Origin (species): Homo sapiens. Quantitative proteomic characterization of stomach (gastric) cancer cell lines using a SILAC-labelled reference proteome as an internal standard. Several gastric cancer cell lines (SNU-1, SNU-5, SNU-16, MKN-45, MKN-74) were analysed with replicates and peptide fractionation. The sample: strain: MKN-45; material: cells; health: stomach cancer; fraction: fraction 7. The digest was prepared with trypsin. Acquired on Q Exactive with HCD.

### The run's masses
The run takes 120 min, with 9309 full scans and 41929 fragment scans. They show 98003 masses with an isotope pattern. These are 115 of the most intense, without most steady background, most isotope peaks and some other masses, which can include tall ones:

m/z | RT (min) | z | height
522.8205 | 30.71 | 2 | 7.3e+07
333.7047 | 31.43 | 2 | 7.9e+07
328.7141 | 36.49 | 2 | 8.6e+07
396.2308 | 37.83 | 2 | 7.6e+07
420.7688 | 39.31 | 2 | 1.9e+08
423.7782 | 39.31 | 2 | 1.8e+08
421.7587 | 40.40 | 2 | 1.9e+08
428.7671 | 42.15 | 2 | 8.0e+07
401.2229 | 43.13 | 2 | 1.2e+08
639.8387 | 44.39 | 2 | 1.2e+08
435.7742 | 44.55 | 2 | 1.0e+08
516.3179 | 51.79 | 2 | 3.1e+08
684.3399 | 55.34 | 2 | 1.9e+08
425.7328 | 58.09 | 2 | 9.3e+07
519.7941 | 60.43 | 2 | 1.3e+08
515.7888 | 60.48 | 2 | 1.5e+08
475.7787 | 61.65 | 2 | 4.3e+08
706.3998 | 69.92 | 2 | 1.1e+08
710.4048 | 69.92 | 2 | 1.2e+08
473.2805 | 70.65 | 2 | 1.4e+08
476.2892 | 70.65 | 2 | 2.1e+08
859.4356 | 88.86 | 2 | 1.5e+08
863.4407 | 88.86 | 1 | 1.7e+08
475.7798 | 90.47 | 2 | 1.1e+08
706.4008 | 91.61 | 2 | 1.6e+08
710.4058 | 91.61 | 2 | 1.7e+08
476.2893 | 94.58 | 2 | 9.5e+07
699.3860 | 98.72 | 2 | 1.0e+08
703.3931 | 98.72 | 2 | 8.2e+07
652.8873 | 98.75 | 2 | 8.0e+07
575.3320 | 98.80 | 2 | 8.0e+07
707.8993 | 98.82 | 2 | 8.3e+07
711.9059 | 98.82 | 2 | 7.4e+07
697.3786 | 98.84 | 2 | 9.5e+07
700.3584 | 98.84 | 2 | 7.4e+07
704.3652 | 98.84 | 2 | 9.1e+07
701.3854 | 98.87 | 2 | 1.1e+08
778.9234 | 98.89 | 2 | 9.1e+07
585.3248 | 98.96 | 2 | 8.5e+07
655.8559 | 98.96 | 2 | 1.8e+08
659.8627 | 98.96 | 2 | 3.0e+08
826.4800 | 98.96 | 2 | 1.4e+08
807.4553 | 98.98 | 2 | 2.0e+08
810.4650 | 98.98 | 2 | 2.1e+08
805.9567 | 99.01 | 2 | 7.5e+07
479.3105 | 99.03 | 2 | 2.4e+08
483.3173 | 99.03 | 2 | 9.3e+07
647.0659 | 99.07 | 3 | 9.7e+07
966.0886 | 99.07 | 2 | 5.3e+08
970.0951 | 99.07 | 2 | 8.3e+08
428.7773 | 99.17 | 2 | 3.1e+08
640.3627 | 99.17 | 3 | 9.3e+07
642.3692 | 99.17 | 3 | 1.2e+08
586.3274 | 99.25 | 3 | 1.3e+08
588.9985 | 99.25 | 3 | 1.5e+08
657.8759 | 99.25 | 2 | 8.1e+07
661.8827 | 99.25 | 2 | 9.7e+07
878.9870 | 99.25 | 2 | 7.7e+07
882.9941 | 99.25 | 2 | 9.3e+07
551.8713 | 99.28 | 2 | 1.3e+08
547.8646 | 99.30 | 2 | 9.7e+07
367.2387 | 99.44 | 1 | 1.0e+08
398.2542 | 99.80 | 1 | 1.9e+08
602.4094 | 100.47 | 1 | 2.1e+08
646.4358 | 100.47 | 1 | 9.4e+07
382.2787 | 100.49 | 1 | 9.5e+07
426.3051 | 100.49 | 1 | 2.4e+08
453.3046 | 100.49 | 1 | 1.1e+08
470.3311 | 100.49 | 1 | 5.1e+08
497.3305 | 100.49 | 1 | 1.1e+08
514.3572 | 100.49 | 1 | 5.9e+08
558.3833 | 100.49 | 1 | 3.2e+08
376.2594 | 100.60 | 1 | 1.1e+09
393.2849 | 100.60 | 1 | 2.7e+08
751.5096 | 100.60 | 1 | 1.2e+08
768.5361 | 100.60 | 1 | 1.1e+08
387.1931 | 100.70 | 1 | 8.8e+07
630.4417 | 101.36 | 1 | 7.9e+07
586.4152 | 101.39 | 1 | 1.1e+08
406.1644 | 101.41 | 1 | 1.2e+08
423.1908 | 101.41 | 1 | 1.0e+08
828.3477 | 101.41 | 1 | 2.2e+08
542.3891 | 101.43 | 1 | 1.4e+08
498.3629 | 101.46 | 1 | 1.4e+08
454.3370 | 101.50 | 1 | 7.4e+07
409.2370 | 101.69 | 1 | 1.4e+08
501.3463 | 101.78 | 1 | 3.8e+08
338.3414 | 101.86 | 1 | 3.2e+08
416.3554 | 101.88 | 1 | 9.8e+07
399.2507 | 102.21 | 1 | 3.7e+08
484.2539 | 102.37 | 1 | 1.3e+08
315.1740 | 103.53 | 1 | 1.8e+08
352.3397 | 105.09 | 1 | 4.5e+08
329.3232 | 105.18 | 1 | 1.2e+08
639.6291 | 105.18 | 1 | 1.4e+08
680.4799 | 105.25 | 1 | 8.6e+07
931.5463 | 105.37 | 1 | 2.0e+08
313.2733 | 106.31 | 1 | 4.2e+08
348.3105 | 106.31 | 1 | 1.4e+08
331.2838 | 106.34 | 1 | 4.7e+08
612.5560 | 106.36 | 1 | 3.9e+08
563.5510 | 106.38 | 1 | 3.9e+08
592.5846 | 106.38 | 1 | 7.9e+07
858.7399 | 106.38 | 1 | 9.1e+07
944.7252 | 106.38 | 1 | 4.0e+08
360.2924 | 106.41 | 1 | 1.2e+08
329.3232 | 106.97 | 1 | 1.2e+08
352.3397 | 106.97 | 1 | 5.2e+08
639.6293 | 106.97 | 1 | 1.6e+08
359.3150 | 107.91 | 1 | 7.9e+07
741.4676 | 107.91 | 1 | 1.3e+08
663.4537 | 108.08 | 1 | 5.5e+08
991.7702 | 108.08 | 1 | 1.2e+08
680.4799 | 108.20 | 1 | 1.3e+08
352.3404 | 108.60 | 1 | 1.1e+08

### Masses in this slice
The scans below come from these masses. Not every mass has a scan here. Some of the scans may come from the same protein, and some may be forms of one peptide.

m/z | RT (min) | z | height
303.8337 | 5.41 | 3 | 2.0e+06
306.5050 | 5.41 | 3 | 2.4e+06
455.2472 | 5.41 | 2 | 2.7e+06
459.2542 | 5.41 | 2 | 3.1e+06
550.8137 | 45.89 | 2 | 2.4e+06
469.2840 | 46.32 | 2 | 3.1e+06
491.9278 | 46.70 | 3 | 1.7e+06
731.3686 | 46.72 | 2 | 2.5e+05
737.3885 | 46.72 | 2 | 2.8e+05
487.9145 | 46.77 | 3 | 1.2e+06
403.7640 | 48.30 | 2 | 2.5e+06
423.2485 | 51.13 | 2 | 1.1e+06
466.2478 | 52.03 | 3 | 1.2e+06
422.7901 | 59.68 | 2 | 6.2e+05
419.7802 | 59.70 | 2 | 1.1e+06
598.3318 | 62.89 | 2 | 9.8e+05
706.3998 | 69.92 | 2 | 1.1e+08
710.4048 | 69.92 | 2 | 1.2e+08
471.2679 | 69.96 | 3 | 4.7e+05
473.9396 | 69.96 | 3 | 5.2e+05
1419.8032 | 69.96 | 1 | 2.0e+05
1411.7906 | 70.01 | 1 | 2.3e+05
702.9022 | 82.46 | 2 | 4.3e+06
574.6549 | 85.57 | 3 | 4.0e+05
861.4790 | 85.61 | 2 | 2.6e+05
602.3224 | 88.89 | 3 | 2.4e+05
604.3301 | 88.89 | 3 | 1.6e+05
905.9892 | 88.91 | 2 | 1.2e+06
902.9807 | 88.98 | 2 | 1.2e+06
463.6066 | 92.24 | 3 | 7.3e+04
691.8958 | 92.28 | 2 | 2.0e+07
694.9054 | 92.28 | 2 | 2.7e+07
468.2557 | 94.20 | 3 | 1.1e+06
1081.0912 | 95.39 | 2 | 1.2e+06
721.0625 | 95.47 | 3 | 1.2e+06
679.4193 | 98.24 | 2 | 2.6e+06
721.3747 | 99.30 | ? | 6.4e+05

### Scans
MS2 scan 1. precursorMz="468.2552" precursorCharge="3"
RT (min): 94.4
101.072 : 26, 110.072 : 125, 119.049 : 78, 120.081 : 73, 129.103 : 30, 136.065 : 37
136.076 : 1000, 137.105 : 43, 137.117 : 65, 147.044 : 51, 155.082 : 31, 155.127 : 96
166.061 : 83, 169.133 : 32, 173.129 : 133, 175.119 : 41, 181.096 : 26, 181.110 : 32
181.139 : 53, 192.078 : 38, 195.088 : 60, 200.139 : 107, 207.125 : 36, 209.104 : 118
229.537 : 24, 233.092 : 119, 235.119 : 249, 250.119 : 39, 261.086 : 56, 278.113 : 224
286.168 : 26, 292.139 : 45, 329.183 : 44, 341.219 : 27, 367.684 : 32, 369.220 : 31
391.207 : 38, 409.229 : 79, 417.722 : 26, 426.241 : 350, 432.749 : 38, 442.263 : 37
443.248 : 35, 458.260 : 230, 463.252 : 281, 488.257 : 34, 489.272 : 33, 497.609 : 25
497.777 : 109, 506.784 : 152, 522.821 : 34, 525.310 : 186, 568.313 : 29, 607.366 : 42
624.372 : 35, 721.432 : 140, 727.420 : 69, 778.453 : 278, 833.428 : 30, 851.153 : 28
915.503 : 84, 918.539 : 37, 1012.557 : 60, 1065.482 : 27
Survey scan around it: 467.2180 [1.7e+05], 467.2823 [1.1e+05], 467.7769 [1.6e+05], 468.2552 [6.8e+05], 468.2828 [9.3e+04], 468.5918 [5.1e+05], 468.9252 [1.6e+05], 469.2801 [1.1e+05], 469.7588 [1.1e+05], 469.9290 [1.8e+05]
Interpretation: YNIPHGPVVGSTR[Label:13C(6)] (prob. 99%)
Identified fragments: 181.139 y1 | 369.220 y3 | 426.241 y4 | 525.310 y5 | 624.372 y6 | 721.432 y7 | 778.453 y8 | 915.503 y9 | 458.260 y9++ | 1012.557 y10 | 506.784 y10++ | 278.113 b2 | 488.257 b4 | 497.777 y10-H2O++ | 261.086 b2-NH3 | 250.119 a2 | 155.082 int(GP) | 195.088 int(HG) | 207.125 int(PH-CO) | 235.119 int(PH) | 292.139 int(PHG) | 391.207 int(HGPV) | 110.072 imm. H | 136.076 imm. Y

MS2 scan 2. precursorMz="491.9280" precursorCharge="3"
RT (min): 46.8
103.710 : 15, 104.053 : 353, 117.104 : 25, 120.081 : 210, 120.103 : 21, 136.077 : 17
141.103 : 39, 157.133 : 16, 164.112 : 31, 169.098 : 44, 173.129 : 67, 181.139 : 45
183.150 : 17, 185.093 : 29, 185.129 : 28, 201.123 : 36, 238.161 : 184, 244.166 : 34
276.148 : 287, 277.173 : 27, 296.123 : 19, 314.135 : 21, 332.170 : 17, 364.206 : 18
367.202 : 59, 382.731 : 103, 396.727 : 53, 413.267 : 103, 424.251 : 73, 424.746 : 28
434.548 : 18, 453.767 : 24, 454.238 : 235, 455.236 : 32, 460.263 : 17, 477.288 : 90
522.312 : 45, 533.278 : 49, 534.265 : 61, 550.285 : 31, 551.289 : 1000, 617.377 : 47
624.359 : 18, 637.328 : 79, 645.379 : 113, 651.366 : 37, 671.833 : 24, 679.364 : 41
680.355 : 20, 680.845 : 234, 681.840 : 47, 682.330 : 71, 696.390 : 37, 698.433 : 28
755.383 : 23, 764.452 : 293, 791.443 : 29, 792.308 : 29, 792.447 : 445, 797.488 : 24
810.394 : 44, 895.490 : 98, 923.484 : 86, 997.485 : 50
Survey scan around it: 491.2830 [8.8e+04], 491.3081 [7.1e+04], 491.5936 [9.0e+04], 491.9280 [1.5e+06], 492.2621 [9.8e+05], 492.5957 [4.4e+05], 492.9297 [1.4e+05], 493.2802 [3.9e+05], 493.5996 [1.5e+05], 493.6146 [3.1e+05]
Interpretation: LSNR[Label:13C(6)]PAFMPSEGR[Label:13C(6)] (prob. 99%)
Identified fragments: 181.139 y1 | 238.161 y2 | 367.202 y3 | 454.238 y4 | 551.289 y5 | 276.148 y5++ | 682.330 y6 | 997.485 y9 | 637.328 y11++ | 680.845 y12++ | 201.123 b2 | 477.288 b4 | 645.379 b6 | 792.447 b7 | 396.727 b7++ | 923.484 b8 | 164.112 y1-NH3 | 533.278 y5-H2O | 534.265 y5-NH3 | 671.833 y12-H2O++ | 460.263 b4-NH3 | 173.129 a2 | 764.452 a7 | 895.490 a8 | 141.103 int(PA-CO) | 169.098 int(PA) | 185.093 int(PS) | 277.173 int(NR[Label:13C(6)]) | 296.123 int(PSE-H2O) | 314.135 int(PSE) | 364.206 int(SNR[Label:13C(6)]) | 104.053 imm. M | 120.081 imm. F

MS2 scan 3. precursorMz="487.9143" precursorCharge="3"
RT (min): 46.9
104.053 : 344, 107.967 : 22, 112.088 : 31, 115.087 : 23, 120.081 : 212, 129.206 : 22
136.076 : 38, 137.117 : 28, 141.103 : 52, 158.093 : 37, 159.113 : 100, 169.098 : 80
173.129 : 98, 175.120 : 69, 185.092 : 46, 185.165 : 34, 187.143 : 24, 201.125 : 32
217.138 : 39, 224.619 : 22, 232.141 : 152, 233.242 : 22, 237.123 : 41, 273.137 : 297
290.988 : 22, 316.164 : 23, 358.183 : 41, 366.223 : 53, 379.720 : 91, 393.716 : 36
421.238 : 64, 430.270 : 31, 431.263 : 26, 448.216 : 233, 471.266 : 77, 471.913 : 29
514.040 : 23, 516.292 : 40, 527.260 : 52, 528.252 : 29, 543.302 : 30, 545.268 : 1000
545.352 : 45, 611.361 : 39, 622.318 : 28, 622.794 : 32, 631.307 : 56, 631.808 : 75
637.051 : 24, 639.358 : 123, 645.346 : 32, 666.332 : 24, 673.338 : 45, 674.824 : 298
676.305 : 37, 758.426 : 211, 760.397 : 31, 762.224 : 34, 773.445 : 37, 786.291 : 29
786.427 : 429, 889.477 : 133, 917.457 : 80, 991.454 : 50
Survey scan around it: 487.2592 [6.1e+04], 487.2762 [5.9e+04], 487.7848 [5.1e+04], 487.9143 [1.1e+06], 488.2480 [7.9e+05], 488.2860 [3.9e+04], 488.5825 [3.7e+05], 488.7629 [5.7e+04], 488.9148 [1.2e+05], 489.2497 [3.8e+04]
Compared with scan 2, the neutral mass is about 12.04 Da lighter. Recurring here: that scan's b2. Shifted by that mass, divided by the ion's charge: scan 2's y11++ to 631.307, y12++ to 674.824.
Interpretation: LSNRPAFMPSEGR (prob. 99%)
Identified fragments: 175.120 y1 | 232.141 y2 | 448.216 y4 | 545.268 y5 | 273.137 y5++ | 676.305 y6 | 991.454 y9 | 631.307 y11++ | 674.824 y12++ | 201.125 b2 | 471.266 b4 | 639.358 b6 | 786.427 b7 | 393.716 b7++ | 917.457 b8 | 158.093 y1-NH3 | 527.260 y5-H2O | 528.252 y5-NH3 | 622.794 y11-NH3++ | 173.129 a2 | 611.361 a6 | 758.426 a7 | 889.477 a8 | 141.103 int(PA-CO) | 169.098 int(PA) | 185.092 int(PS) | 316.164 int(PAF) | 358.183 int(SNR) | 104.053 imm. M | 112.088 imm. R-NH3 | 120.081 imm. F | 631.808 y11++ M+1

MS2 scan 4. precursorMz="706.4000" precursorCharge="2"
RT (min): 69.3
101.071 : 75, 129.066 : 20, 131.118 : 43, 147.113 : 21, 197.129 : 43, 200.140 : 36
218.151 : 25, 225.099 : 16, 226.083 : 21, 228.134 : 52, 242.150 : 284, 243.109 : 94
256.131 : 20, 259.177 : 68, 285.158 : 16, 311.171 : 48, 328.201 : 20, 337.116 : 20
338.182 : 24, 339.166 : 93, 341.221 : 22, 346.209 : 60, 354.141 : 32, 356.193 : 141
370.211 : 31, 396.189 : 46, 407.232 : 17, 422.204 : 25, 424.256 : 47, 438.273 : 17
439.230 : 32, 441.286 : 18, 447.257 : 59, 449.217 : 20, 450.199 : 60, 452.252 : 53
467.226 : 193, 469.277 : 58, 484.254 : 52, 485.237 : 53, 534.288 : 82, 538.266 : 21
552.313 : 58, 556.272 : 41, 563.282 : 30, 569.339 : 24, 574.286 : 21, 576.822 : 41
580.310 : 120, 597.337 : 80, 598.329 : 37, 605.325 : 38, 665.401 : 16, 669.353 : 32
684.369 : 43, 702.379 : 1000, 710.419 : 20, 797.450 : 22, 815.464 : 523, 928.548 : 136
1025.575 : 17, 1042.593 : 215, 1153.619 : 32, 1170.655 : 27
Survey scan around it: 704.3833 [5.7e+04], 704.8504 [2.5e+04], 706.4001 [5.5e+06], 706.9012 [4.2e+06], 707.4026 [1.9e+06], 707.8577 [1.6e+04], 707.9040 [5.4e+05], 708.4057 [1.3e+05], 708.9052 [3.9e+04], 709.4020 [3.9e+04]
Interpretation: GALQNIIPASTGAAK (prob. 99%)
Identified fragments: 147.113 y1 | 218.151 y2 | 346.209 y4 | 447.257 y5 | 534.288 y6 | 605.325 y7 | 702.379 y8 | 815.464 y9 | 928.548 y10 | 1042.593 y11 | 1170.655 y12 | 129.066 b2 | 242.150 b3 | 370.211 b4 | 484.254 b5 | 597.337 b6 | 710.419 b7 | 200.140 y2-H2O | 328.201 y4-H2O | 684.369 y8-H2O | 797.450 y9-H2O | 1025.575 y11-NH3 | 1153.619 y12-NH3 | 576.822 y12-H2O++ | 467.226 b5-NH3 | 580.310 b6-NH3 | 101.071 a2 | 569.339 a6 | 228.134 int(NI) | 243.109 int(QN) | 256.131 int(PAS) | 341.221 int(NII) | 356.193 int(LQN) | 438.273 int(NIIP) | 469.277 int(LQNI) | 485.237 int(PASTGA)

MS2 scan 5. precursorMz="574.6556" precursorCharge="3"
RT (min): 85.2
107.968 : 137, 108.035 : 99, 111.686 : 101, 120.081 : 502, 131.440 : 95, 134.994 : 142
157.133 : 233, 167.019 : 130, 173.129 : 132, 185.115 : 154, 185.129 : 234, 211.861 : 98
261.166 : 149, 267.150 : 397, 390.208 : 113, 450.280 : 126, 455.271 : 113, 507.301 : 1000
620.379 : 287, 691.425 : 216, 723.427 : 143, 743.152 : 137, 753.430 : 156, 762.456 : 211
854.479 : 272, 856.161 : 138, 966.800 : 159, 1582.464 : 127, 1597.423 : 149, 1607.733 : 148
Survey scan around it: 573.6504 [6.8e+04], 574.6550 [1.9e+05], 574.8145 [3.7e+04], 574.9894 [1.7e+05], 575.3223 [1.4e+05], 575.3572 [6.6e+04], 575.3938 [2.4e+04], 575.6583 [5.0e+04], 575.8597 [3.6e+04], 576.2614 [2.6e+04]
Interpretation: IATTTASAATAAAIGATPR[Label:13C(6)] (prob. 90%)
Identified fragments: 450.280 y4 | 507.301 y5 | 620.379 y6 | 691.425 y7 | 762.456 y8 | 185.129 b2 | 261.166 y2-NH3 | 157.133 a2

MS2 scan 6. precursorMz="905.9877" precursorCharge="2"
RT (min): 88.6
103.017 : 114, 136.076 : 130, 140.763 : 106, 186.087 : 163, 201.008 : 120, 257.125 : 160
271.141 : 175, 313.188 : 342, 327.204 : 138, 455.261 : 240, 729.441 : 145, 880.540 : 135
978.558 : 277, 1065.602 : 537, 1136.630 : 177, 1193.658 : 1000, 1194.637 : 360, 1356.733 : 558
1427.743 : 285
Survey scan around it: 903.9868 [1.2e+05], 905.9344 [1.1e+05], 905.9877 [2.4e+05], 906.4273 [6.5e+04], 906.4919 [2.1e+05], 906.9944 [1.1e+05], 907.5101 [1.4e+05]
Interpretation: ALQAAYGASAPSVTSAALR[Label:13C(6)] (prob. 90%)
Identified fragments: 978.558 y10 | 1065.602 y11 | 1136.630 y12 | 1193.658 y13 | 1356.733 y14 | 1427.743 y15 | 313.188 b3 | 455.261 b5 | 271.141 int(QAA) | 136.076 imm. Y

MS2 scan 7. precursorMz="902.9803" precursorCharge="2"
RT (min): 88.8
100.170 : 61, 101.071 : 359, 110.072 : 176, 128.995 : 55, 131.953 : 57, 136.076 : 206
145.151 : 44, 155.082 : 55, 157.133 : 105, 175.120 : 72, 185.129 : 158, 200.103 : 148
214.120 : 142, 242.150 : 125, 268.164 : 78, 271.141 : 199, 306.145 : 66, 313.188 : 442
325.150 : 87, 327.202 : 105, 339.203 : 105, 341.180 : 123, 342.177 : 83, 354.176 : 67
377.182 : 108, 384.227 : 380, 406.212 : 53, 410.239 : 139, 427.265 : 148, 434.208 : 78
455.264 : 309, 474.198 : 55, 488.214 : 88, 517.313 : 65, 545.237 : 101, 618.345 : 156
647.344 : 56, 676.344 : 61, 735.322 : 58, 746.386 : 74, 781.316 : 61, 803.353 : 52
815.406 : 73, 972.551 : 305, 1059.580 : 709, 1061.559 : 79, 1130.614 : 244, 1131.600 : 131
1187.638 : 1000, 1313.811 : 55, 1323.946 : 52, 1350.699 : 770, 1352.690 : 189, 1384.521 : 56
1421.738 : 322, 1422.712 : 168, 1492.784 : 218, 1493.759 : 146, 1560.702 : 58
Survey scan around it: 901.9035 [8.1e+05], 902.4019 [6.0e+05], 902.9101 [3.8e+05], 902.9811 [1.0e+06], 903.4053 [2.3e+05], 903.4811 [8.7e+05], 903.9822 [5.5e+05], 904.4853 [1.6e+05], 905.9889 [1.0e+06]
Against scan 6, the neutral mass is about 6.01 Da lighter. Shared peaks include scan 6's b3 and b5. Shifted by that mass: that scan's y10 to 972.551, y11 to 1059.580, y12 to 1130.614, y13 to 1187.638, y14 to 1350.699.
Interpretation: ALQAAYGASAPSVTSAALR (prob. 99%)
Identified fragments: 175.120 y1 | 517.313 y5 | 972.551 y10 | 1059.580 y11 | 1130.614 y12 | 1187.638 y13 | 1350.699 y14 | 1421.738 y15 | 1492.784 y16 | 185.129 b2 | 313.188 b3 | 384.227 b4 | 455.264 b5 | 746.386 b8 | 815.406 b9-H2O | 157.133 a2 | 427.265 a5 | 200.103 int(QA) | 242.150 int(LQ) | 271.141 int(QAA) | 306.145 int(AAY) | 434.208 int(QAAY) | 101.071 imm. Q | 136.076 imm. Y

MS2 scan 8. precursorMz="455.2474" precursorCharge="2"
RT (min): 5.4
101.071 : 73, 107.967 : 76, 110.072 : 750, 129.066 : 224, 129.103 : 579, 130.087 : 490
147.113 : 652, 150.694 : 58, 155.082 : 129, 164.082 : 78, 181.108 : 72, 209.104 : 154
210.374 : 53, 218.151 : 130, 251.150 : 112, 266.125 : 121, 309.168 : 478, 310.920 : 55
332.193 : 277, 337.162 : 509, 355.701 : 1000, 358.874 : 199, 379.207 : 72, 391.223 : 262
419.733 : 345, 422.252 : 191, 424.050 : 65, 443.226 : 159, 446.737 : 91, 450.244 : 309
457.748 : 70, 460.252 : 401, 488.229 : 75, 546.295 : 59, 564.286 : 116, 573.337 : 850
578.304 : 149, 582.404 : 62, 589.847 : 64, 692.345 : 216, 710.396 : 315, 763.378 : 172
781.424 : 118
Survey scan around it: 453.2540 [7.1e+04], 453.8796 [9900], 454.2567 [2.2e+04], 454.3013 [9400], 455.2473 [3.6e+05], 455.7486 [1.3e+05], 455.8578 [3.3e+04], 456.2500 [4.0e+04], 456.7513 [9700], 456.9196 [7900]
Interpretation: AGAHLQGGAK (prob. 99%)
Identified fragments: 147.113 y1 | 218.151 y2 | 332.193 y4 | 460.252 y5 | 573.337 y6 | 710.396 y7 | 355.701 y7++ | 781.424 y8 | 391.223 y8++ | 419.733 y9++ | 129.066 b2 | 337.162 b4 | 450.244 b5 | 578.304 b6 | 692.345 b8 | 763.378 b9 | 129.103 y1-H2O | 130.087 y1-NH3 | 443.226 y5-NH3 | 101.071 a2 | 309.168 a4 | 422.252 a5 | 446.737 prec-NH3++ | 181.108 int(AH-CO) | 209.104 int(AH) | 251.150 int(HL) | 266.125 int(GAH) | 379.207 int(HLQ) | 110.072 imm. H

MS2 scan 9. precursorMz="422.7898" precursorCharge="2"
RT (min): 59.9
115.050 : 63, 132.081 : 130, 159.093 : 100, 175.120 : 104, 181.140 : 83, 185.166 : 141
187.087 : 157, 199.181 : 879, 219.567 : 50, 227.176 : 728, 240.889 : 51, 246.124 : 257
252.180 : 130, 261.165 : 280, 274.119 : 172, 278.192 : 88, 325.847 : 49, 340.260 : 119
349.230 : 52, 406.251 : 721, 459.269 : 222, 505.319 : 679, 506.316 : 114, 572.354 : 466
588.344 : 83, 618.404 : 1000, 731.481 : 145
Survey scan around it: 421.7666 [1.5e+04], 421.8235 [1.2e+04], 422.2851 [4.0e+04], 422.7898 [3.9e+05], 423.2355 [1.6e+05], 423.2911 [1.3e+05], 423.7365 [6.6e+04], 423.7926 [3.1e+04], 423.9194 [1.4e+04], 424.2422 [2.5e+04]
Interpretation: LLLVGAPR[Label:13C(6)] (prob. 99%)
Identified fragments: 181.140 y1 | 278.192 y2 | 349.230 y3 | 406.251 y4 | 505.319 y5 | 618.404 y6 | 227.176 b2 | 340.260 b3 | 261.165 y2-NH3 | 199.181 a2

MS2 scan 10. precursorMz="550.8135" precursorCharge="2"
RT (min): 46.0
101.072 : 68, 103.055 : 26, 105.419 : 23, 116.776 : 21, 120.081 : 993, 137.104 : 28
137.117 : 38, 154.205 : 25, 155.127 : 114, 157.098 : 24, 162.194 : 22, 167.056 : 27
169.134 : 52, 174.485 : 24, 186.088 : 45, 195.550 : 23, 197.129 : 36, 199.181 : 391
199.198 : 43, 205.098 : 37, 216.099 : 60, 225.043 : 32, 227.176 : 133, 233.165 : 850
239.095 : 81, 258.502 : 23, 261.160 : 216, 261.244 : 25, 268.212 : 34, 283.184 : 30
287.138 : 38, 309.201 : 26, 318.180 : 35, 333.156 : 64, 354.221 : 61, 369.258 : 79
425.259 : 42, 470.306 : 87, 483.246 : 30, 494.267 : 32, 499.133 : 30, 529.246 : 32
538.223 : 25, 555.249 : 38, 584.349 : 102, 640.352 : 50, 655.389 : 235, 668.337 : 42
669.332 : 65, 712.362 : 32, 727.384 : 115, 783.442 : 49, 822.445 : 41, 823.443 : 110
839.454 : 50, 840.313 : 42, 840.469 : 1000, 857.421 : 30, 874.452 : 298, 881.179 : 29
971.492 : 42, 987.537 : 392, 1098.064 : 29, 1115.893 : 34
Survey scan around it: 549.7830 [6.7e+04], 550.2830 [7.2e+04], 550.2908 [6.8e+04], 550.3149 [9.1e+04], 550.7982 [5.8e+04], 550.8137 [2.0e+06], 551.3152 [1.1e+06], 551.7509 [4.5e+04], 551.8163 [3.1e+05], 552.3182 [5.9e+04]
Interpretation: IFGQANTTLK[Label:13C(6)15N(2)] (prob. 99%)
Identified fragments: 155.127 y1 | 268.212 y2 | 369.258 y3 | 470.306 y4 | 584.349 y5 | 655.389 y6 | 783.442 y7 | 840.469 y8 | 987.537 y9 | 494.267 y9++ | 261.160 b2 | 318.180 b3 | 137.117 y1-H2O | 822.445 y8-H2O | 823.443 y8-NH3 | 233.165 a2 | 186.088 int(GQ) | 205.098 int(FG) | 216.099 int(NT) | 333.156 int(FGQ) | 101.072 imm. Q | 120.081 imm. F

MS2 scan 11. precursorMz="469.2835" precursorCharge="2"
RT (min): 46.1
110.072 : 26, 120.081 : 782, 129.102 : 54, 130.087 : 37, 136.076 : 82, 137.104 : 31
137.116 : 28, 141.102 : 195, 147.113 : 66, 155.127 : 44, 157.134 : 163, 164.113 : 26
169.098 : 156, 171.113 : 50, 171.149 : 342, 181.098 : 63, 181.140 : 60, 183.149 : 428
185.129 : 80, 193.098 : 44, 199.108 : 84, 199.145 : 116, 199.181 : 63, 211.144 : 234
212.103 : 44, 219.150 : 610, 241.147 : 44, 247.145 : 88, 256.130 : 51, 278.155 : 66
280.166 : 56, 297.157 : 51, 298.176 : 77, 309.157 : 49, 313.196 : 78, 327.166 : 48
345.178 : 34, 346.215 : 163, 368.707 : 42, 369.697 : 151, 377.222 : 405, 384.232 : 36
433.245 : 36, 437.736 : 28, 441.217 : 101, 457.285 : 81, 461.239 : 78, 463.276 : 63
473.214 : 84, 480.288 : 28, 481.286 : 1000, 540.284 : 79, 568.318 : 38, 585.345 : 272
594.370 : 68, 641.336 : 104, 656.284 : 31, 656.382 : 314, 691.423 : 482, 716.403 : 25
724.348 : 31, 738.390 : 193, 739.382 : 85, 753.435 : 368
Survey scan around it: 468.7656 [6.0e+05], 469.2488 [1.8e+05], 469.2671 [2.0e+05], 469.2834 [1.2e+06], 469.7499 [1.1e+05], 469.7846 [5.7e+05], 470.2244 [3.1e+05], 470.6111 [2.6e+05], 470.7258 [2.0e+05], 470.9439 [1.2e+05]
Interpretation: FVPLPASAK[Label:13C(6)15N(2)] (prob. 99%)
Identified fragments: 155.127 y1 | 313.196 y3 | 384.232 y4 | 481.286 y5 | 241.147 y5++ | 594.370 y6 | 691.423 y7 | 346.215 y7++ | 247.145 b2 | 457.285 b4 | 137.116 y1-H2O | 463.276 y5-H2O | 219.150 a2 | 256.130 int(PAS) | 327.166 int(PASA) | 120.081 imm. F

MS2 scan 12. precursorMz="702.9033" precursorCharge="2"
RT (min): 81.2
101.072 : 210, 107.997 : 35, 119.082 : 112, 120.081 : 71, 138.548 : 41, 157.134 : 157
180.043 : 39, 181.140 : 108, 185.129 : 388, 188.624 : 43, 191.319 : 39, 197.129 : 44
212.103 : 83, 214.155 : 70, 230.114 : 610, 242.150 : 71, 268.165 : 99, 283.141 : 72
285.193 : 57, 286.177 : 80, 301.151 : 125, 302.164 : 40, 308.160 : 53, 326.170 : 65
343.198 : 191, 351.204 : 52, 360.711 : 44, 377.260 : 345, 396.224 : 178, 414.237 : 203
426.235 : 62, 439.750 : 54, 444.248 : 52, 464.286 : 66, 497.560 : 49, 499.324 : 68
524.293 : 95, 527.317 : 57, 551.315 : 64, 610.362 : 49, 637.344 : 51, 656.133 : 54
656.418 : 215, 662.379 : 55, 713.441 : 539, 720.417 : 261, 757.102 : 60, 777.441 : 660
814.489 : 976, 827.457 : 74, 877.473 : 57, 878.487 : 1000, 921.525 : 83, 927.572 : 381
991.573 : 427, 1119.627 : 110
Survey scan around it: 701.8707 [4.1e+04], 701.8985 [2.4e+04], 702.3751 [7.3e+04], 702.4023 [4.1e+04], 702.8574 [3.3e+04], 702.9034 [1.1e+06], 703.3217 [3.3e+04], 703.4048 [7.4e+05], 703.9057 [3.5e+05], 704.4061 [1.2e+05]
Interpretation: LATQLTGPVM[Oxidation]PVR[Label:13C(6)] (prob. 99%)
Identified fragments: 181.140 y1 | 377.260 y3 | 524.293 y4 | 720.417 y6 | 360.711 y6++ | 777.441 y7 | 878.487 y8 | 439.750 y8++ | 991.573 y9 | 1119.627 y10 | 185.129 b2 | 286.177 b3 | 414.237 b4 | 527.317 b5 | 656.418 y6-CH4SO | 713.441 y7-CH4SO | 814.489 y8-CH4SO | 927.572 y9-CH4SO | 551.315 y10-H2O++ | 268.165 b3-H2O | 396.224 b4-H2O | 610.362 b6-H2O | 157.134 a2 | 499.324 a5 | 197.129 int(PV) | 212.103 int(TQ-H2O) | 214.155 int(QL-CO) | 230.114 int(TQ) | 242.150 int(QL) | 283.141 int(ATQ-H2O) | 301.151 int(ATQ) | 343.198 int(TQL) | 444.248 int(TQLT) | 101.072 imm. Q

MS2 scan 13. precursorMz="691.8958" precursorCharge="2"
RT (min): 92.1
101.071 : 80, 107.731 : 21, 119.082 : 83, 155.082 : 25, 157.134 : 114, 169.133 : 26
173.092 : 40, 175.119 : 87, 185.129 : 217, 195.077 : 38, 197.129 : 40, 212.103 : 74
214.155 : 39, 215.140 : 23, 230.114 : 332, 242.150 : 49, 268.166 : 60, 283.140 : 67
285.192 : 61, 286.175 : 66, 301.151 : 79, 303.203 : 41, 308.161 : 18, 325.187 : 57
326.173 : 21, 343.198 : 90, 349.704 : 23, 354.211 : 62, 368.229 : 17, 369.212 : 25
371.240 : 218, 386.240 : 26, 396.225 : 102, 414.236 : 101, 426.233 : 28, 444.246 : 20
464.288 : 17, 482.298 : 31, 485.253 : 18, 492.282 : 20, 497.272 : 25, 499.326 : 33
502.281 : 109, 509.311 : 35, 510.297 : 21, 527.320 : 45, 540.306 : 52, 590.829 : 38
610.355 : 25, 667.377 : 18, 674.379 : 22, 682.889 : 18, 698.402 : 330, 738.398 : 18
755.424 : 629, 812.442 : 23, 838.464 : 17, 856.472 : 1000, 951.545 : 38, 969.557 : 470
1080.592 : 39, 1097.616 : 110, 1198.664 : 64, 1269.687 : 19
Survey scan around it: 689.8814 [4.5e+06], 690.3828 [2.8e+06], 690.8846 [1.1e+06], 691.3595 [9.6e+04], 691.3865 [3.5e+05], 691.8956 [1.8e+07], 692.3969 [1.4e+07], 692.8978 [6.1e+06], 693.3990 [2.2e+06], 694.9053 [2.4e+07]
Relative to scan 12, this peptide measures about 22.01 Da lighter. Recurring here: that scan's b2, b3, b4 and b5. Moved by the same mass, divided by the ion's charge: that scan's y4 to 502.281, y6 to 698.402, y6++ to 349.704, y7 to 755.424, y8 to 856.472.
Interpretation: LATQLTGPVMPVR (prob. 99%)
Identified fragments: 175.119 y1 | 371.240 y3 | 502.281 y4 | 698.402 y6 | 349.704 y6++ | 755.424 y7 | 856.472 y8 | 969.557 y9 | 1097.616 y10 | 1198.664 y11 | 185.129 b2 | 286.175 b3 | 414.236 b4 | 527.320 b5 | 354.211 y3-NH3 | 485.253 y4-NH3 | 738.398 y7-NH3 | 838.464 y8-H2O | 951.545 y9-H2O | 1080.592 y10-NH3 | 540.306 y10-H2O++ | 590.829 y11-H2O++ | 268.166 b3-H2O | 396.225 b4-H2O | 509.311 b5-H2O | 510.297 b5-NH3 | 610.355 b6-H2O | 667.377 b7-H2O | 157.134 a2 | 386.240 a4 | 499.326 a5 | 682.889 prec-H2O++ | 155.082 int(GP) | 169.133 int(PV-CO) | 173.092 int(AT) | 197.129 int(PV) | 212.103 int(TQ-H2O) | 214.155 int(QL-CO) | 215.140 int(LT) | 230.114 int(TQ) | 242.150 int(QL) | 283.140 int(ATQ-H2O) | 301.151 int(ATQ) | 325.187 int(TQL-H2O) | 343.198 int(TQL) | 369.212 int(LTGP) | 444.246 int(TQLT) | 101.071 imm. Q

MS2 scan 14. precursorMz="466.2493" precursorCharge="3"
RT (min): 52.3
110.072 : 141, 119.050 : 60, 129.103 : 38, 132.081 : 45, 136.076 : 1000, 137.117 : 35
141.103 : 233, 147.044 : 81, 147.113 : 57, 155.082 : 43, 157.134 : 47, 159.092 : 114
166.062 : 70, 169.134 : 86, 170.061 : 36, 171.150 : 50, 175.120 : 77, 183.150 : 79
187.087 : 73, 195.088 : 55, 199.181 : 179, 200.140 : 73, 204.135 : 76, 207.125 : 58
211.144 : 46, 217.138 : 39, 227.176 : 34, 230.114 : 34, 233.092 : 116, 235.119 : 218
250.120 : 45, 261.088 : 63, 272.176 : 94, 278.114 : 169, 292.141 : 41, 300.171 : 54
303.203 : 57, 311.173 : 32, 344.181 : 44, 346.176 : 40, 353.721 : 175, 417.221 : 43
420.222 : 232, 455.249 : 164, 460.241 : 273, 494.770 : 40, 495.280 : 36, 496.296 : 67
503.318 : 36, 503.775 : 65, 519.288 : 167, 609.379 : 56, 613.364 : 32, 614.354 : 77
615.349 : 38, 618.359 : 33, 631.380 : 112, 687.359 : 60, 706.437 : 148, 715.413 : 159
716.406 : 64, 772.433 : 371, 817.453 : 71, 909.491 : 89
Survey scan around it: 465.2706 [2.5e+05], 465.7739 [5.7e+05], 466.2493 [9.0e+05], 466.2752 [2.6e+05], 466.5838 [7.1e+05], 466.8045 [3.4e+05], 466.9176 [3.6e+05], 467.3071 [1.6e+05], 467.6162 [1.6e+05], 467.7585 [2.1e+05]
Compared with scan 1, the neutral mass is about 6.02 Da lighter. Shared peaks include that scan's b2. Shifted by that mass: that scan's y1 to 175.120, y4 to 420.222, y5 to 519.288, y6 to 618.359, y7 to 715.413.
Interpretation: YNIPHGPVVGSTR (prob. 99%)
Identified fragments: 175.120 y1 | 420.222 y4 | 519.288 y5 | 618.359 y6 | 715.413 y7 | 772.433 y8 | 909.491 y9 | 455.249 y9++ | 503.775 y10++ | 278.114 b2 | 346.176 y3-NH3 | 494.770 y10-H2O++ | 261.088 b2-NH3 | 250.120 a2 | 155.082 int(GP) | 183.150 int(IP-CO) | 195.088 int(HG) | 207.125 int(PH-CO) | 211.144 int(IP) | 235.119 int(PH) | 292.141 int(PHG) | 110.072 imm. H | 136.076 imm. Y

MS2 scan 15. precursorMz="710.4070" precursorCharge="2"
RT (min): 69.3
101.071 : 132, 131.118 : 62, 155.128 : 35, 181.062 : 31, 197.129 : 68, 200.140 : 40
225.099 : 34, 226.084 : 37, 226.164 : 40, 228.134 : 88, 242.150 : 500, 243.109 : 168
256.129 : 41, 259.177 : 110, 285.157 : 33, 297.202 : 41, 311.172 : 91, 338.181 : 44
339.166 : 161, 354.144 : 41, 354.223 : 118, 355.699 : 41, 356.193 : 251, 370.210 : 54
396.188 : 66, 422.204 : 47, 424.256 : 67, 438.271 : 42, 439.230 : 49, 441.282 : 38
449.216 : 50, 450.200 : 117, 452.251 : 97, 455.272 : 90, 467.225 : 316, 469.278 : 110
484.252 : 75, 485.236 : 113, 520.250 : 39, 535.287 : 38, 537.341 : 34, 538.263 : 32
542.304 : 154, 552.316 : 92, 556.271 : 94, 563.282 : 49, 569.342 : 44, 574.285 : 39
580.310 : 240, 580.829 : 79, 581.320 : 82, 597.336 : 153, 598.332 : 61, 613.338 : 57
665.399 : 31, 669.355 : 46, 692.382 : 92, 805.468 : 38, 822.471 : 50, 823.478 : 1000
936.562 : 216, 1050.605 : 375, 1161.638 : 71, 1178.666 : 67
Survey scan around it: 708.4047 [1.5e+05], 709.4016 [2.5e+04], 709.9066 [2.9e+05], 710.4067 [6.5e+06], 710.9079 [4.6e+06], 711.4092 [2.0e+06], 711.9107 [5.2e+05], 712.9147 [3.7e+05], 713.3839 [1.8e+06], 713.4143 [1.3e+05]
Compared with scan 4, this peptide measures about 8.01 Da heavier. Recurring here: scan 4's b3, b4, b5 and b6. Moved by the same mass: scan 4's y1 to 155.128, y2 to 226.164, y4 to 354.223, y5 to 455.272, y6 to 542.304.
Interpretation: GALQNIIPASTGAAK[Label:13C(6)15N(2)] (prob. 99%)
Identified fragments: 155.128 y1 | 226.164 y2 | 297.202 y3 | 354.223 y4 | 455.272 y5 | 542.304 y6 | 613.338 y7 | 355.699 y8++ | 823.478 y9 | 936.562 y10 | 1050.605 y11 | 1178.666 y12 | 242.150 b3 | 370.210 b4 | 484.252 b5 | 597.336 b6 | 692.382 y8-H2O | 805.468 y9-H2O | 1161.638 y12-NH3 | 580.829 y12-H2O++ | 581.320 y12-NH3++ | 467.225 b5-NH3 | 580.310 b6-NH3 | 101.071 a2 | 569.342 a6 | 200.140 int(NI-CO) | 228.134 int(NI) | 243.109 int(QN) | 256.129 int(PAS) | 356.193 int(LQN) | 438.271 int(NIIP) | 469.278 int(LQNI) | 485.236 int(PASTGA)

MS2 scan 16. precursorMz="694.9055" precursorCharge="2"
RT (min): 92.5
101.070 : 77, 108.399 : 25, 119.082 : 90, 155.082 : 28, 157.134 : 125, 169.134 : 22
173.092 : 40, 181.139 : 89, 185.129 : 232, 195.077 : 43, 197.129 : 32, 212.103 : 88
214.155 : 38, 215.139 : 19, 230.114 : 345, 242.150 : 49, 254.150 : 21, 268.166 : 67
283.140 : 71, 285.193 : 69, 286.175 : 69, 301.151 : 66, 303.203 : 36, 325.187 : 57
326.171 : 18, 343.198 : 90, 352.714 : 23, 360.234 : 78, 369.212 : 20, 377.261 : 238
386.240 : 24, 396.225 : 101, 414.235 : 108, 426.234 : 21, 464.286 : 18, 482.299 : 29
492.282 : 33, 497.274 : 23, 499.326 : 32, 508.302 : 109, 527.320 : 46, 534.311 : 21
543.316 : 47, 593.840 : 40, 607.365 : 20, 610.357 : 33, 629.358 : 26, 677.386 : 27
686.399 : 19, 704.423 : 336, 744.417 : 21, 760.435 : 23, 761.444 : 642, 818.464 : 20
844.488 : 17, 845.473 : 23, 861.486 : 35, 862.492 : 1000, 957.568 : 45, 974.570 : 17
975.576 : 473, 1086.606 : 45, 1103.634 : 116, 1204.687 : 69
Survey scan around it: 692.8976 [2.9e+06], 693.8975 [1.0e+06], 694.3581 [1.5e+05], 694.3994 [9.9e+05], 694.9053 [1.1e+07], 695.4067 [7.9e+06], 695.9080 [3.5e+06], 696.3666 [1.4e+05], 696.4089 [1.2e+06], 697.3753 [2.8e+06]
Against scan 13, the neutral mass is about 6.02 Da heavier. Recurring here: that scan's b2, b3, b4 and b5. Moved by the same mass, divided by the ion's charge: scan 13's y1 to 181.139, y3 to 377.261, y4 to 508.302, y6 to 704.423, y6++ to 352.714.
Interpretation: LATQLTGPVMPVR[Label:13C(6)] (prob. 99%)
Identified fragments: 181.139 y1 | 377.261 y3 | 508.302 y4 | 607.365 y5 | 704.423 y6 | 352.714 y6++ | 761.444 y7 | 862.492 y8 | 975.576 y9 | 1103.634 y10 | 1204.687 y11 | 185.129 b2 | 286.175 b3 | 414.235 b4 | 527.320 b5 | 360.234 y3-NH3 | 744.417 y7-NH3 | 844.488 y8-H2O | 845.473 y8-NH3 | 957.568 y9-H2O | 1086.606 y10-NH3 | 543.316 y10-H2O++ | 593.840 y11-H2O++ | 629.358 y12-H2O++ | 268.166 b3-H2O | 396.225 b4-H2O | 610.357 b6-H2O | 157.134 a2 | 386.240 a4 | 499.326 a5 | 686.399 prec-NH3++ | 155.082 int(GP) | 169.134 int(PV-CO) | 173.092 int(AT) | 197.129 int(PV) | 212.103 int(TQ-H2O) | 214.155 int(QL-CO) | 215.139 int(LT) | 230.114 int(TQ) | 242.150 int(QL) | 254.150 int(GPV) | 283.140 int(ATQ-H2O) | 301.151 int(ATQ) | 325.187 int(TQL-H2O) | 343.198 int(TQL) | 369.212 int(LTGP) | 101.070 imm. Q

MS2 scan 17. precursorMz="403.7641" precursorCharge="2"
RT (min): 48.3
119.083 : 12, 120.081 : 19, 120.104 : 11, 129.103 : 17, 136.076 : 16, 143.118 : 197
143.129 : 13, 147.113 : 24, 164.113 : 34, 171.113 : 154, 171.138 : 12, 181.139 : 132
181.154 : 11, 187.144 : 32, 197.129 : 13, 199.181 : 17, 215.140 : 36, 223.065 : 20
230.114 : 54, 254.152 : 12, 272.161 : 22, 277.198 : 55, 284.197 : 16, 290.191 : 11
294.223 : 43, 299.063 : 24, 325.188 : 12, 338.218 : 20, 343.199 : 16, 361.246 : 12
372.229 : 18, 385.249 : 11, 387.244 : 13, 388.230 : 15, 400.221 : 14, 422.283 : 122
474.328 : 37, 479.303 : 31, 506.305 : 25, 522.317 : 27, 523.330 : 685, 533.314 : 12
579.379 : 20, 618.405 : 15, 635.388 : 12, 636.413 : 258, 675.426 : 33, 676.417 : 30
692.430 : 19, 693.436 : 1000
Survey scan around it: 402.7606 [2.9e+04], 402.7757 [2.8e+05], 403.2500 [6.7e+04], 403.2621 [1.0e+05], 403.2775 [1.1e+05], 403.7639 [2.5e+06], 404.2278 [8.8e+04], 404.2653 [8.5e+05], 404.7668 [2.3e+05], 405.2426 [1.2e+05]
Interpretation: LGITQLR[Label:13C(6)] (prob. 99%)
Identified fragments: 181.139 y1 | 294.223 y2 | 422.283 y3 | 523.330 y4 | 636.413 y5 | 693.436 y6 | 171.113 b2 | 284.197 b3 | 385.249 b4 | 164.113 y1-NH3 | 277.198 y2-NH3 | 506.305 y4-NH3 | 618.405 y5-H2O | 675.426 y6-H2O | 338.218 y6-H2O++ | 143.118 a2 | 187.144 int(IT-CO) | 197.129 int(IT-H2O) | 215.140 int(IT) | 230.114 int(TQ) | 254.152 int(GIT-H2O) | 272.161 int(GIT) | 325.188 int(ITQ-H2O) | 343.199 int(ITQ) | 400.221 int(GITQ)

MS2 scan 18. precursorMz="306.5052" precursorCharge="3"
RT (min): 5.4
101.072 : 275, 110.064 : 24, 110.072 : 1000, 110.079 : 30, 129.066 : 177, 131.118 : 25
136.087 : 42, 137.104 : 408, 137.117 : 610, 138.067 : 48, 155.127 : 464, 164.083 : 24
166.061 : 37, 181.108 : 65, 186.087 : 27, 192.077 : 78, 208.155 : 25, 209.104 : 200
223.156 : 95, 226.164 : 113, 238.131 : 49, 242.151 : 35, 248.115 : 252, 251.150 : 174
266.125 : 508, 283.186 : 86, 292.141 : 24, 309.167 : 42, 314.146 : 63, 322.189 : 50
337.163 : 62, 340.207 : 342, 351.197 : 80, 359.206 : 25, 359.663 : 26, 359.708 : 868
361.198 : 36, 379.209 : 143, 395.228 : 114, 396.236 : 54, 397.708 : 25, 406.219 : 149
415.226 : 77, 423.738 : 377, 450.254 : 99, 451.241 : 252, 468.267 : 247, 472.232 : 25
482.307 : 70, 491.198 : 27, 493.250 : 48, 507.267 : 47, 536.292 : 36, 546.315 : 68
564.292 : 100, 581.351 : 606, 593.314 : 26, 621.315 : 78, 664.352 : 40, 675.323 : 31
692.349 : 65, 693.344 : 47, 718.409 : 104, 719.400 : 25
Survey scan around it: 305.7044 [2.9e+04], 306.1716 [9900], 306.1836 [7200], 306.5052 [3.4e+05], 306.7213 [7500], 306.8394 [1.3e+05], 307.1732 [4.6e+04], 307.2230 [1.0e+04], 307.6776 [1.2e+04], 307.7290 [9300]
Compared with scan 8, the neutral mass is about 8.01 Da heavier. Shared peaks include that scan's b2, b4 and b8. Moved by the same mass: that scan's y1 to 155.127, y2 to 226.164, y4 to 340.207, y5 to 468.267, y6 to 581.351.
Interpretation: AGAHLQGGAK[Label:13C(6)15N(2)] (prob. 99%)
Identified fragments: 155.127 y1 | 226.164 y2 | 283.186 y3 | 340.207 y4 | 468.267 y5 | 581.351 y6 | 718.409 y7 | 359.708 y7++ | 395.228 y8++ | 423.738 y9++ | 129.066 b2 | 337.163 b4 | 692.349 b8 | 137.117 y1-H2O | 208.155 y2-H2O | 451.241 y5-NH3 | 351.197 y7-NH3++ | 415.226 y9-NH3++ | 675.323 b8-NH3 | 101.072 a2 | 309.167 a4 | 664.352 a8 | 181.108 int(AH-CO) | 186.087 int(QG) | 209.104 int(AH) | 223.156 int(HL-CO) | 242.151 int(LQ) | 251.150 int(HL) | 266.125 int(GAH) | 314.146 int(QGGA) | 322.189 int(AHL) | 379.209 int(HLQ) | 110.072 imm. H

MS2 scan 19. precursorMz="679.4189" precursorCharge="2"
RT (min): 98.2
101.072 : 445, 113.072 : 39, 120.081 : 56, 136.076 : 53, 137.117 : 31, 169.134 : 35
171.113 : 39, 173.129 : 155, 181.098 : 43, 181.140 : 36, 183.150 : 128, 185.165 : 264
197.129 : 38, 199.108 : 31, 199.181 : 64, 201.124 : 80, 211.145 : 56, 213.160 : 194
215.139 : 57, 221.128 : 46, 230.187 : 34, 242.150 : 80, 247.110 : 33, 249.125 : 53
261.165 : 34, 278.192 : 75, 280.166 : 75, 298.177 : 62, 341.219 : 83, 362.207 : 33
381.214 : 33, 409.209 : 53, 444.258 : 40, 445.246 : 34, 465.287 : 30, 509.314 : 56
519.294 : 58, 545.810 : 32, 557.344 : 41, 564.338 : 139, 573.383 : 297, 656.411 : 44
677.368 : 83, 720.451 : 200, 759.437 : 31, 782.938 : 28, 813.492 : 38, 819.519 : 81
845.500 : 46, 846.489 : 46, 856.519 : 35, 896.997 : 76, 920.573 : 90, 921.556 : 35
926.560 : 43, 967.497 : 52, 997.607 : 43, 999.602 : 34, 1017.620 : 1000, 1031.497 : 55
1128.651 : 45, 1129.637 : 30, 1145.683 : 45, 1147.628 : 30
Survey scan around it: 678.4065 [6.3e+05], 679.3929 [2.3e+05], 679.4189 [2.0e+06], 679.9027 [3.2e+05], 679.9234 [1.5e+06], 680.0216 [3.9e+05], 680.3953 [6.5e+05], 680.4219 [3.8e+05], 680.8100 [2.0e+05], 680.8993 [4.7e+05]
Interpretation: VLQPTVFPVVPR[Label:13C(6)] (prob. 99%)
Identified fragments: 181.140 y1 | 278.192 y2 | 573.383 y5 | 720.451 y6 | 819.519 y7 | 920.573 y8 | 1017.620 y9 | 509.314 y9++ | 1145.683 y10 | 213.160 b2 | 341.219 b3 | 261.165 y2-NH3 | 999.602 y9-H2O | 1128.651 y10-NH3 | 564.338 y10-H2O++ | 185.165 a2 | 169.134 int(PV-CO) | 171.113 int(PT-CO) | 173.129 int(TV-CO) | 181.098 int(PT-H2O) | 197.129 int(PV) | 199.108 int(PT) | 201.124 int(TV) | 242.150 int(LQ) | 280.166 int(PTV-H2O) | 298.177 int(PTV) | 445.246 int(PTVF) | 101.072 imm. Q | 120.081 imm. F

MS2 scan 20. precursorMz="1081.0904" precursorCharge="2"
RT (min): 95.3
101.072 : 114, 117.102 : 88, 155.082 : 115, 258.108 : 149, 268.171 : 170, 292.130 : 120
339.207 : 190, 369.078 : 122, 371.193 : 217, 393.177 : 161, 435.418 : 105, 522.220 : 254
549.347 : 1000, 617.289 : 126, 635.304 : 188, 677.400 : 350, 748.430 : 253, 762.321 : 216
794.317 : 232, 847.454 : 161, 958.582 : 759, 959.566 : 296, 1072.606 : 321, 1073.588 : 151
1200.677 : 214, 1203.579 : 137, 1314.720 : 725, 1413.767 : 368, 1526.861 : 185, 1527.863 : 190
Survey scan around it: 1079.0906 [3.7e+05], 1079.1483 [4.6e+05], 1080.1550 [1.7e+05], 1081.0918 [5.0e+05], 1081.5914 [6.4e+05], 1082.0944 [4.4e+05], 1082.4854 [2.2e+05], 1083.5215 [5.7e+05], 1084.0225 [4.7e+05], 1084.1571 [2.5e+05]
Interpretation: TYQELLVNQNPIAQPLASR[Label:13C(6)] (prob. 99%)
Identified fragments: 268.171 y2 | 339.207 y3 | 549.347 y5 | 677.400 y6 | 748.430 y7 | 958.582 y9 | 1072.606 y10 | 1200.677 y11 | 1314.720 y12 | 1413.767 y13 | 1526.861 y14 | 393.177 b3 | 522.220 b4 | 635.304 b5 | 847.454 b7 | 1203.579 b10 | 617.289 b5-H2O | 258.108 int(QE) | 292.130 int(YQ) | 371.193 int(QEL) | 101.072 imm. Q | 1527.863 y14 M+1

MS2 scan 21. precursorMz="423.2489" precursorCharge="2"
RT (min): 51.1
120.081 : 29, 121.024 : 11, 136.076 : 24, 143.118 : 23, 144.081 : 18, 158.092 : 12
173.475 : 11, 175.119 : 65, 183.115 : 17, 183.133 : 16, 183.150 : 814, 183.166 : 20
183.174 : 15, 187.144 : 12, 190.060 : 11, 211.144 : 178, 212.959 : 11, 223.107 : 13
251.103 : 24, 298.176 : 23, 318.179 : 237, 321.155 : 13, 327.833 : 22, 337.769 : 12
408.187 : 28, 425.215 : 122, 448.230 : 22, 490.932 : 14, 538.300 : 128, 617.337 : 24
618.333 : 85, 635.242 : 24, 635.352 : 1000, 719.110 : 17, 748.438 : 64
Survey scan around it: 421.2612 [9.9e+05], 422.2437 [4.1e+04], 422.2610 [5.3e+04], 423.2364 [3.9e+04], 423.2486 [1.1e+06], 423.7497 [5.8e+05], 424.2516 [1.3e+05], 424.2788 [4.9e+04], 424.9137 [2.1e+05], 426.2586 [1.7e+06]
Interpretation: PLPLSYR (prob. 99%)
Identified fragments: 175.119 y1 | 425.215 y3 | 538.300 y4 | 635.352 y5 | 318.179 y5++ | 748.438 y6 | 211.144 b2 | 158.092 y1-NH3 | 321.155 y2-NH3 | 408.187 y3-NH3 | 617.337 y5-H2O | 183.150 a2 | 223.107 int(SY-CO) | 251.103 int(SY) | 298.176 int(PLS) | 136.076 imm. Y

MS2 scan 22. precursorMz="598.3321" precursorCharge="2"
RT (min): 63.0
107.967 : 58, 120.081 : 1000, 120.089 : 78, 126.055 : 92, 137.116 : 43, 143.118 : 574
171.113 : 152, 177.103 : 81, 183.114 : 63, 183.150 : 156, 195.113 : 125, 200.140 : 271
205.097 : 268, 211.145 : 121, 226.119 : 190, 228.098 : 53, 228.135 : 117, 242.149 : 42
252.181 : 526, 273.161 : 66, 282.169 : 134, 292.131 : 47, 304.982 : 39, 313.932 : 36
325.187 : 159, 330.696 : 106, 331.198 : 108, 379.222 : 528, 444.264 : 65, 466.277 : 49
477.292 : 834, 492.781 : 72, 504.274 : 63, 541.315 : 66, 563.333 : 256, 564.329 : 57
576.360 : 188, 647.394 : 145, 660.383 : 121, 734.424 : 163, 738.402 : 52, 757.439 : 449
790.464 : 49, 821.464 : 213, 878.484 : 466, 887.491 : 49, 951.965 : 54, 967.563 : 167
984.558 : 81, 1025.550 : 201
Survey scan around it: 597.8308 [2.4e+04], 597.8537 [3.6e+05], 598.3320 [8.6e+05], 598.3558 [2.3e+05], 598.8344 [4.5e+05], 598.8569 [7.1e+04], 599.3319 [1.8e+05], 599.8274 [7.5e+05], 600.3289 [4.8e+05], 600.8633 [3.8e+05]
Interpretation: GIFGSSAVPQPK[Label:13C(6)15N(2)] (prob. 99%)
Identified fragments: 252.181 y2 | 477.292 y4 | 576.360 y5 | 647.394 y6 | 734.424 y7 | 821.464 y8 | 878.484 y9 | 1025.550 y10 | 171.113 b2 | 137.116 y1-H2O | 504.274 y10-H2O++ | 143.118 a2 | 177.103 int(FG-CO) | 205.097 int(FG) | 226.119 int(PQ) | 292.131 int(FGS) | 325.187 int(VPQ) | 120.081 imm. F

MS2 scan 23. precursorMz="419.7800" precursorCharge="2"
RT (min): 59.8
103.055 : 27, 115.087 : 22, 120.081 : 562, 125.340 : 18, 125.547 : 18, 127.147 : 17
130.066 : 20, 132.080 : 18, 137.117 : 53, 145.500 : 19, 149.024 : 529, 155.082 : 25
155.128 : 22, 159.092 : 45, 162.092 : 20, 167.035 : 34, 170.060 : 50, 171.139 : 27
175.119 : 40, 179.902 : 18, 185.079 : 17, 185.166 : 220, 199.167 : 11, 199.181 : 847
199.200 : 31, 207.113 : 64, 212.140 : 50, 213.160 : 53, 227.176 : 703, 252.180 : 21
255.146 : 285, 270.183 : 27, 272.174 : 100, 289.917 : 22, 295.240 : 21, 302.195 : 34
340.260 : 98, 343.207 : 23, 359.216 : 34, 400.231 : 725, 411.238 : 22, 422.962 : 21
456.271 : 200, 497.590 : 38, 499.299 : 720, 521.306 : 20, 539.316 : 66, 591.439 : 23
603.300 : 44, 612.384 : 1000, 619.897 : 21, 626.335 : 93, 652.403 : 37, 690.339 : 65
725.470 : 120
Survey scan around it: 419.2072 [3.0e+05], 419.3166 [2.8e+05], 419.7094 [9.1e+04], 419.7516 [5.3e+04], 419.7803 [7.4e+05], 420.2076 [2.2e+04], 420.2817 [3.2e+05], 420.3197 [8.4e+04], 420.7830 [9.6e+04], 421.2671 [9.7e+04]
Against scan 9, this peptide measures about 6.02 Da lighter. Recurring here: scan 9's b2 and b3. Moved by the same mass: scan 9's y1 to 175.119, y2 to 272.174, y3 to 343.207, y4 to 400.231, y5 to 499.299.
Interpretation: LLLVGAPR (prob. 99%)
Identified fragments: 175.119 y1 | 272.174 y2 | 343.207 y3 | 400.231 y4 | 499.299 y5 | 612.384 y6 | 725.470 y7 | 227.176 b2 | 340.260 b3 | 255.146 y2-NH3 | 199.181 a2 | 185.166 int(LV-CO) | 213.160 int(LV) | 270.183 int(LVG)

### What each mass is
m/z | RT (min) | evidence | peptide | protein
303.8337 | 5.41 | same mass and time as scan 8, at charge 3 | AGAHLQGGAK | GAPDH
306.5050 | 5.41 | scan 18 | AGAHLQGGAK[Label:13C(6)15N(2)] | GAPDH
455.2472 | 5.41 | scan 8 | AGAHLQGGAK | GAPDH
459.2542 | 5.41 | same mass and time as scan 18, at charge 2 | AGAHLQGGAK[Label:13C(6)15N(2)] | GAPDH
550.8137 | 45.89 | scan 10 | IFGQANTTLK[Label:13C(6)15N(2)] | ACSL1
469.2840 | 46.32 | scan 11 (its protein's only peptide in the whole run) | FVPLPASAK[Label:13C(6)15N(2)] | TAPBP (rests on one peptide)
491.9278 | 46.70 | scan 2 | LSNR[Label:13C(6)]PAFMPSEGR[Label:13C(6)] | ACTN1
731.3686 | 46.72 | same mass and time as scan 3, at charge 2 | LSNRPAFMPSEGR | ACTN1
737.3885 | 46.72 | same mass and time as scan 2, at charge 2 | LSNR[Label:13C(6)]PAFMPSEGR[Label:13C(6)] | ACTN1
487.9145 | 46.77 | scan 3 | LSNRPAFMPSEGR | ACTN1
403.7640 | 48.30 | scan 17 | LGITQLR[Label:13C(6)] | FARSA
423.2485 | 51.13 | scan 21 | PLPLSYR | MOGS (or a close relative)
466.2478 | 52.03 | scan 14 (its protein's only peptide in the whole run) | YNIPHGPVVGSTR | EMD (rests on one peptide)
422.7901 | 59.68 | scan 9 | LLLVGAPR[Label:13C(6)] | ITGA6
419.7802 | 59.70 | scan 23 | LLLVGAPR | ITGA6
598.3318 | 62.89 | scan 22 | GIFGSSAVPQPK[Label:13C(6)15N(2)] | KDM1A
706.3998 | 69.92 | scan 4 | GALQNIIPASTGAAK | GAPDH
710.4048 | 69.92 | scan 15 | GALQNIIPASTGAAK[Label:13C(6)15N(2)] | GAPDH
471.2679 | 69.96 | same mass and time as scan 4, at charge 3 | GALQNIIPASTGAAK | GAPDH
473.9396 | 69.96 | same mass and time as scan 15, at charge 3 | GALQNIIPASTGAAK[Label:13C(6)15N(2)] | GAPDH
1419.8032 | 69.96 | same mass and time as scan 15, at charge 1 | GALQNIIPASTGAAK[Label:13C(6)15N(2)] | GAPDH
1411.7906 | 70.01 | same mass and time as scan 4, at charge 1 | GALQNIIPASTGAAK | GAPDH
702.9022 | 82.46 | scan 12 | LATQLTGPVM[Oxidation]PVR[Label:13C(6)] | RPL13
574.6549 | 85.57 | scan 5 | IATTTASAATAAAIGATPR[Label:13C(6)] | NUMA1
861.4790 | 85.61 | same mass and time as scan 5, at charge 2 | IATTTASAATAAAIGATPR[Label:13C(6)] | NUMA1
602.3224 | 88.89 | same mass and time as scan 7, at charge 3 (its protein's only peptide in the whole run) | ALQAAYGASAPSVTSAALR | AKR7A2 (rests on one peptide)
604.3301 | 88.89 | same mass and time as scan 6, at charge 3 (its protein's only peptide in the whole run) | ALQAAYGASAPSVTSAALR[Label:13C(6)] | AKR7A2 (rests on one peptide)
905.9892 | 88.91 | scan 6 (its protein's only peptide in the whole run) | ALQAAYGASAPSVTSAALR[Label:13C(6)] | AKR7A2 (rests on one peptide)
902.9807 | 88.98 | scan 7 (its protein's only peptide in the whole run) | ALQAAYGASAPSVTSAALR | AKR7A2 (rests on one peptide)
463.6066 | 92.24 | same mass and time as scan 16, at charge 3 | LATQLTGPVMPVR[Label:13C(6)] | RPL13
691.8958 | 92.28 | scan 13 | LATQLTGPVMPVR | RPL13
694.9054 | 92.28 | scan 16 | LATQLTGPVMPVR[Label:13C(6)] | RPL13
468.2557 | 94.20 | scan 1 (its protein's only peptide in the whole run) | YNIPHGPVVGSTR[Label:13C(6)] | EMD (rests on one peptide)
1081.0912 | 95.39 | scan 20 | TYQELLVNQNPIAQPLASR[Label:13C(6)] | NHP2
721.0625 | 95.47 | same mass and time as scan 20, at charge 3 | TYQELLVNQNPIAQPLASR[Label:13C(6)] | NHP2
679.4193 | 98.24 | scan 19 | VLQPTVFPVVPR[Label:13C(6)] | ACSL1
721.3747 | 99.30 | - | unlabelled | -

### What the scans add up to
- Scans 4, 8, 15 and 18: 2 peptides of Glyceraldehyde-3-phosphate dehydrogenase (GAPDH, P04406). These scans cover residues 108-117 and 201-215 of its 335 residues.
- Scans 10 and 19: 2 peptides of Long-chain-fatty-acid--CoA ligase 1 (ACSL1, P33121). These scans cover residues 357-368 and 377-386 of its 698 residues.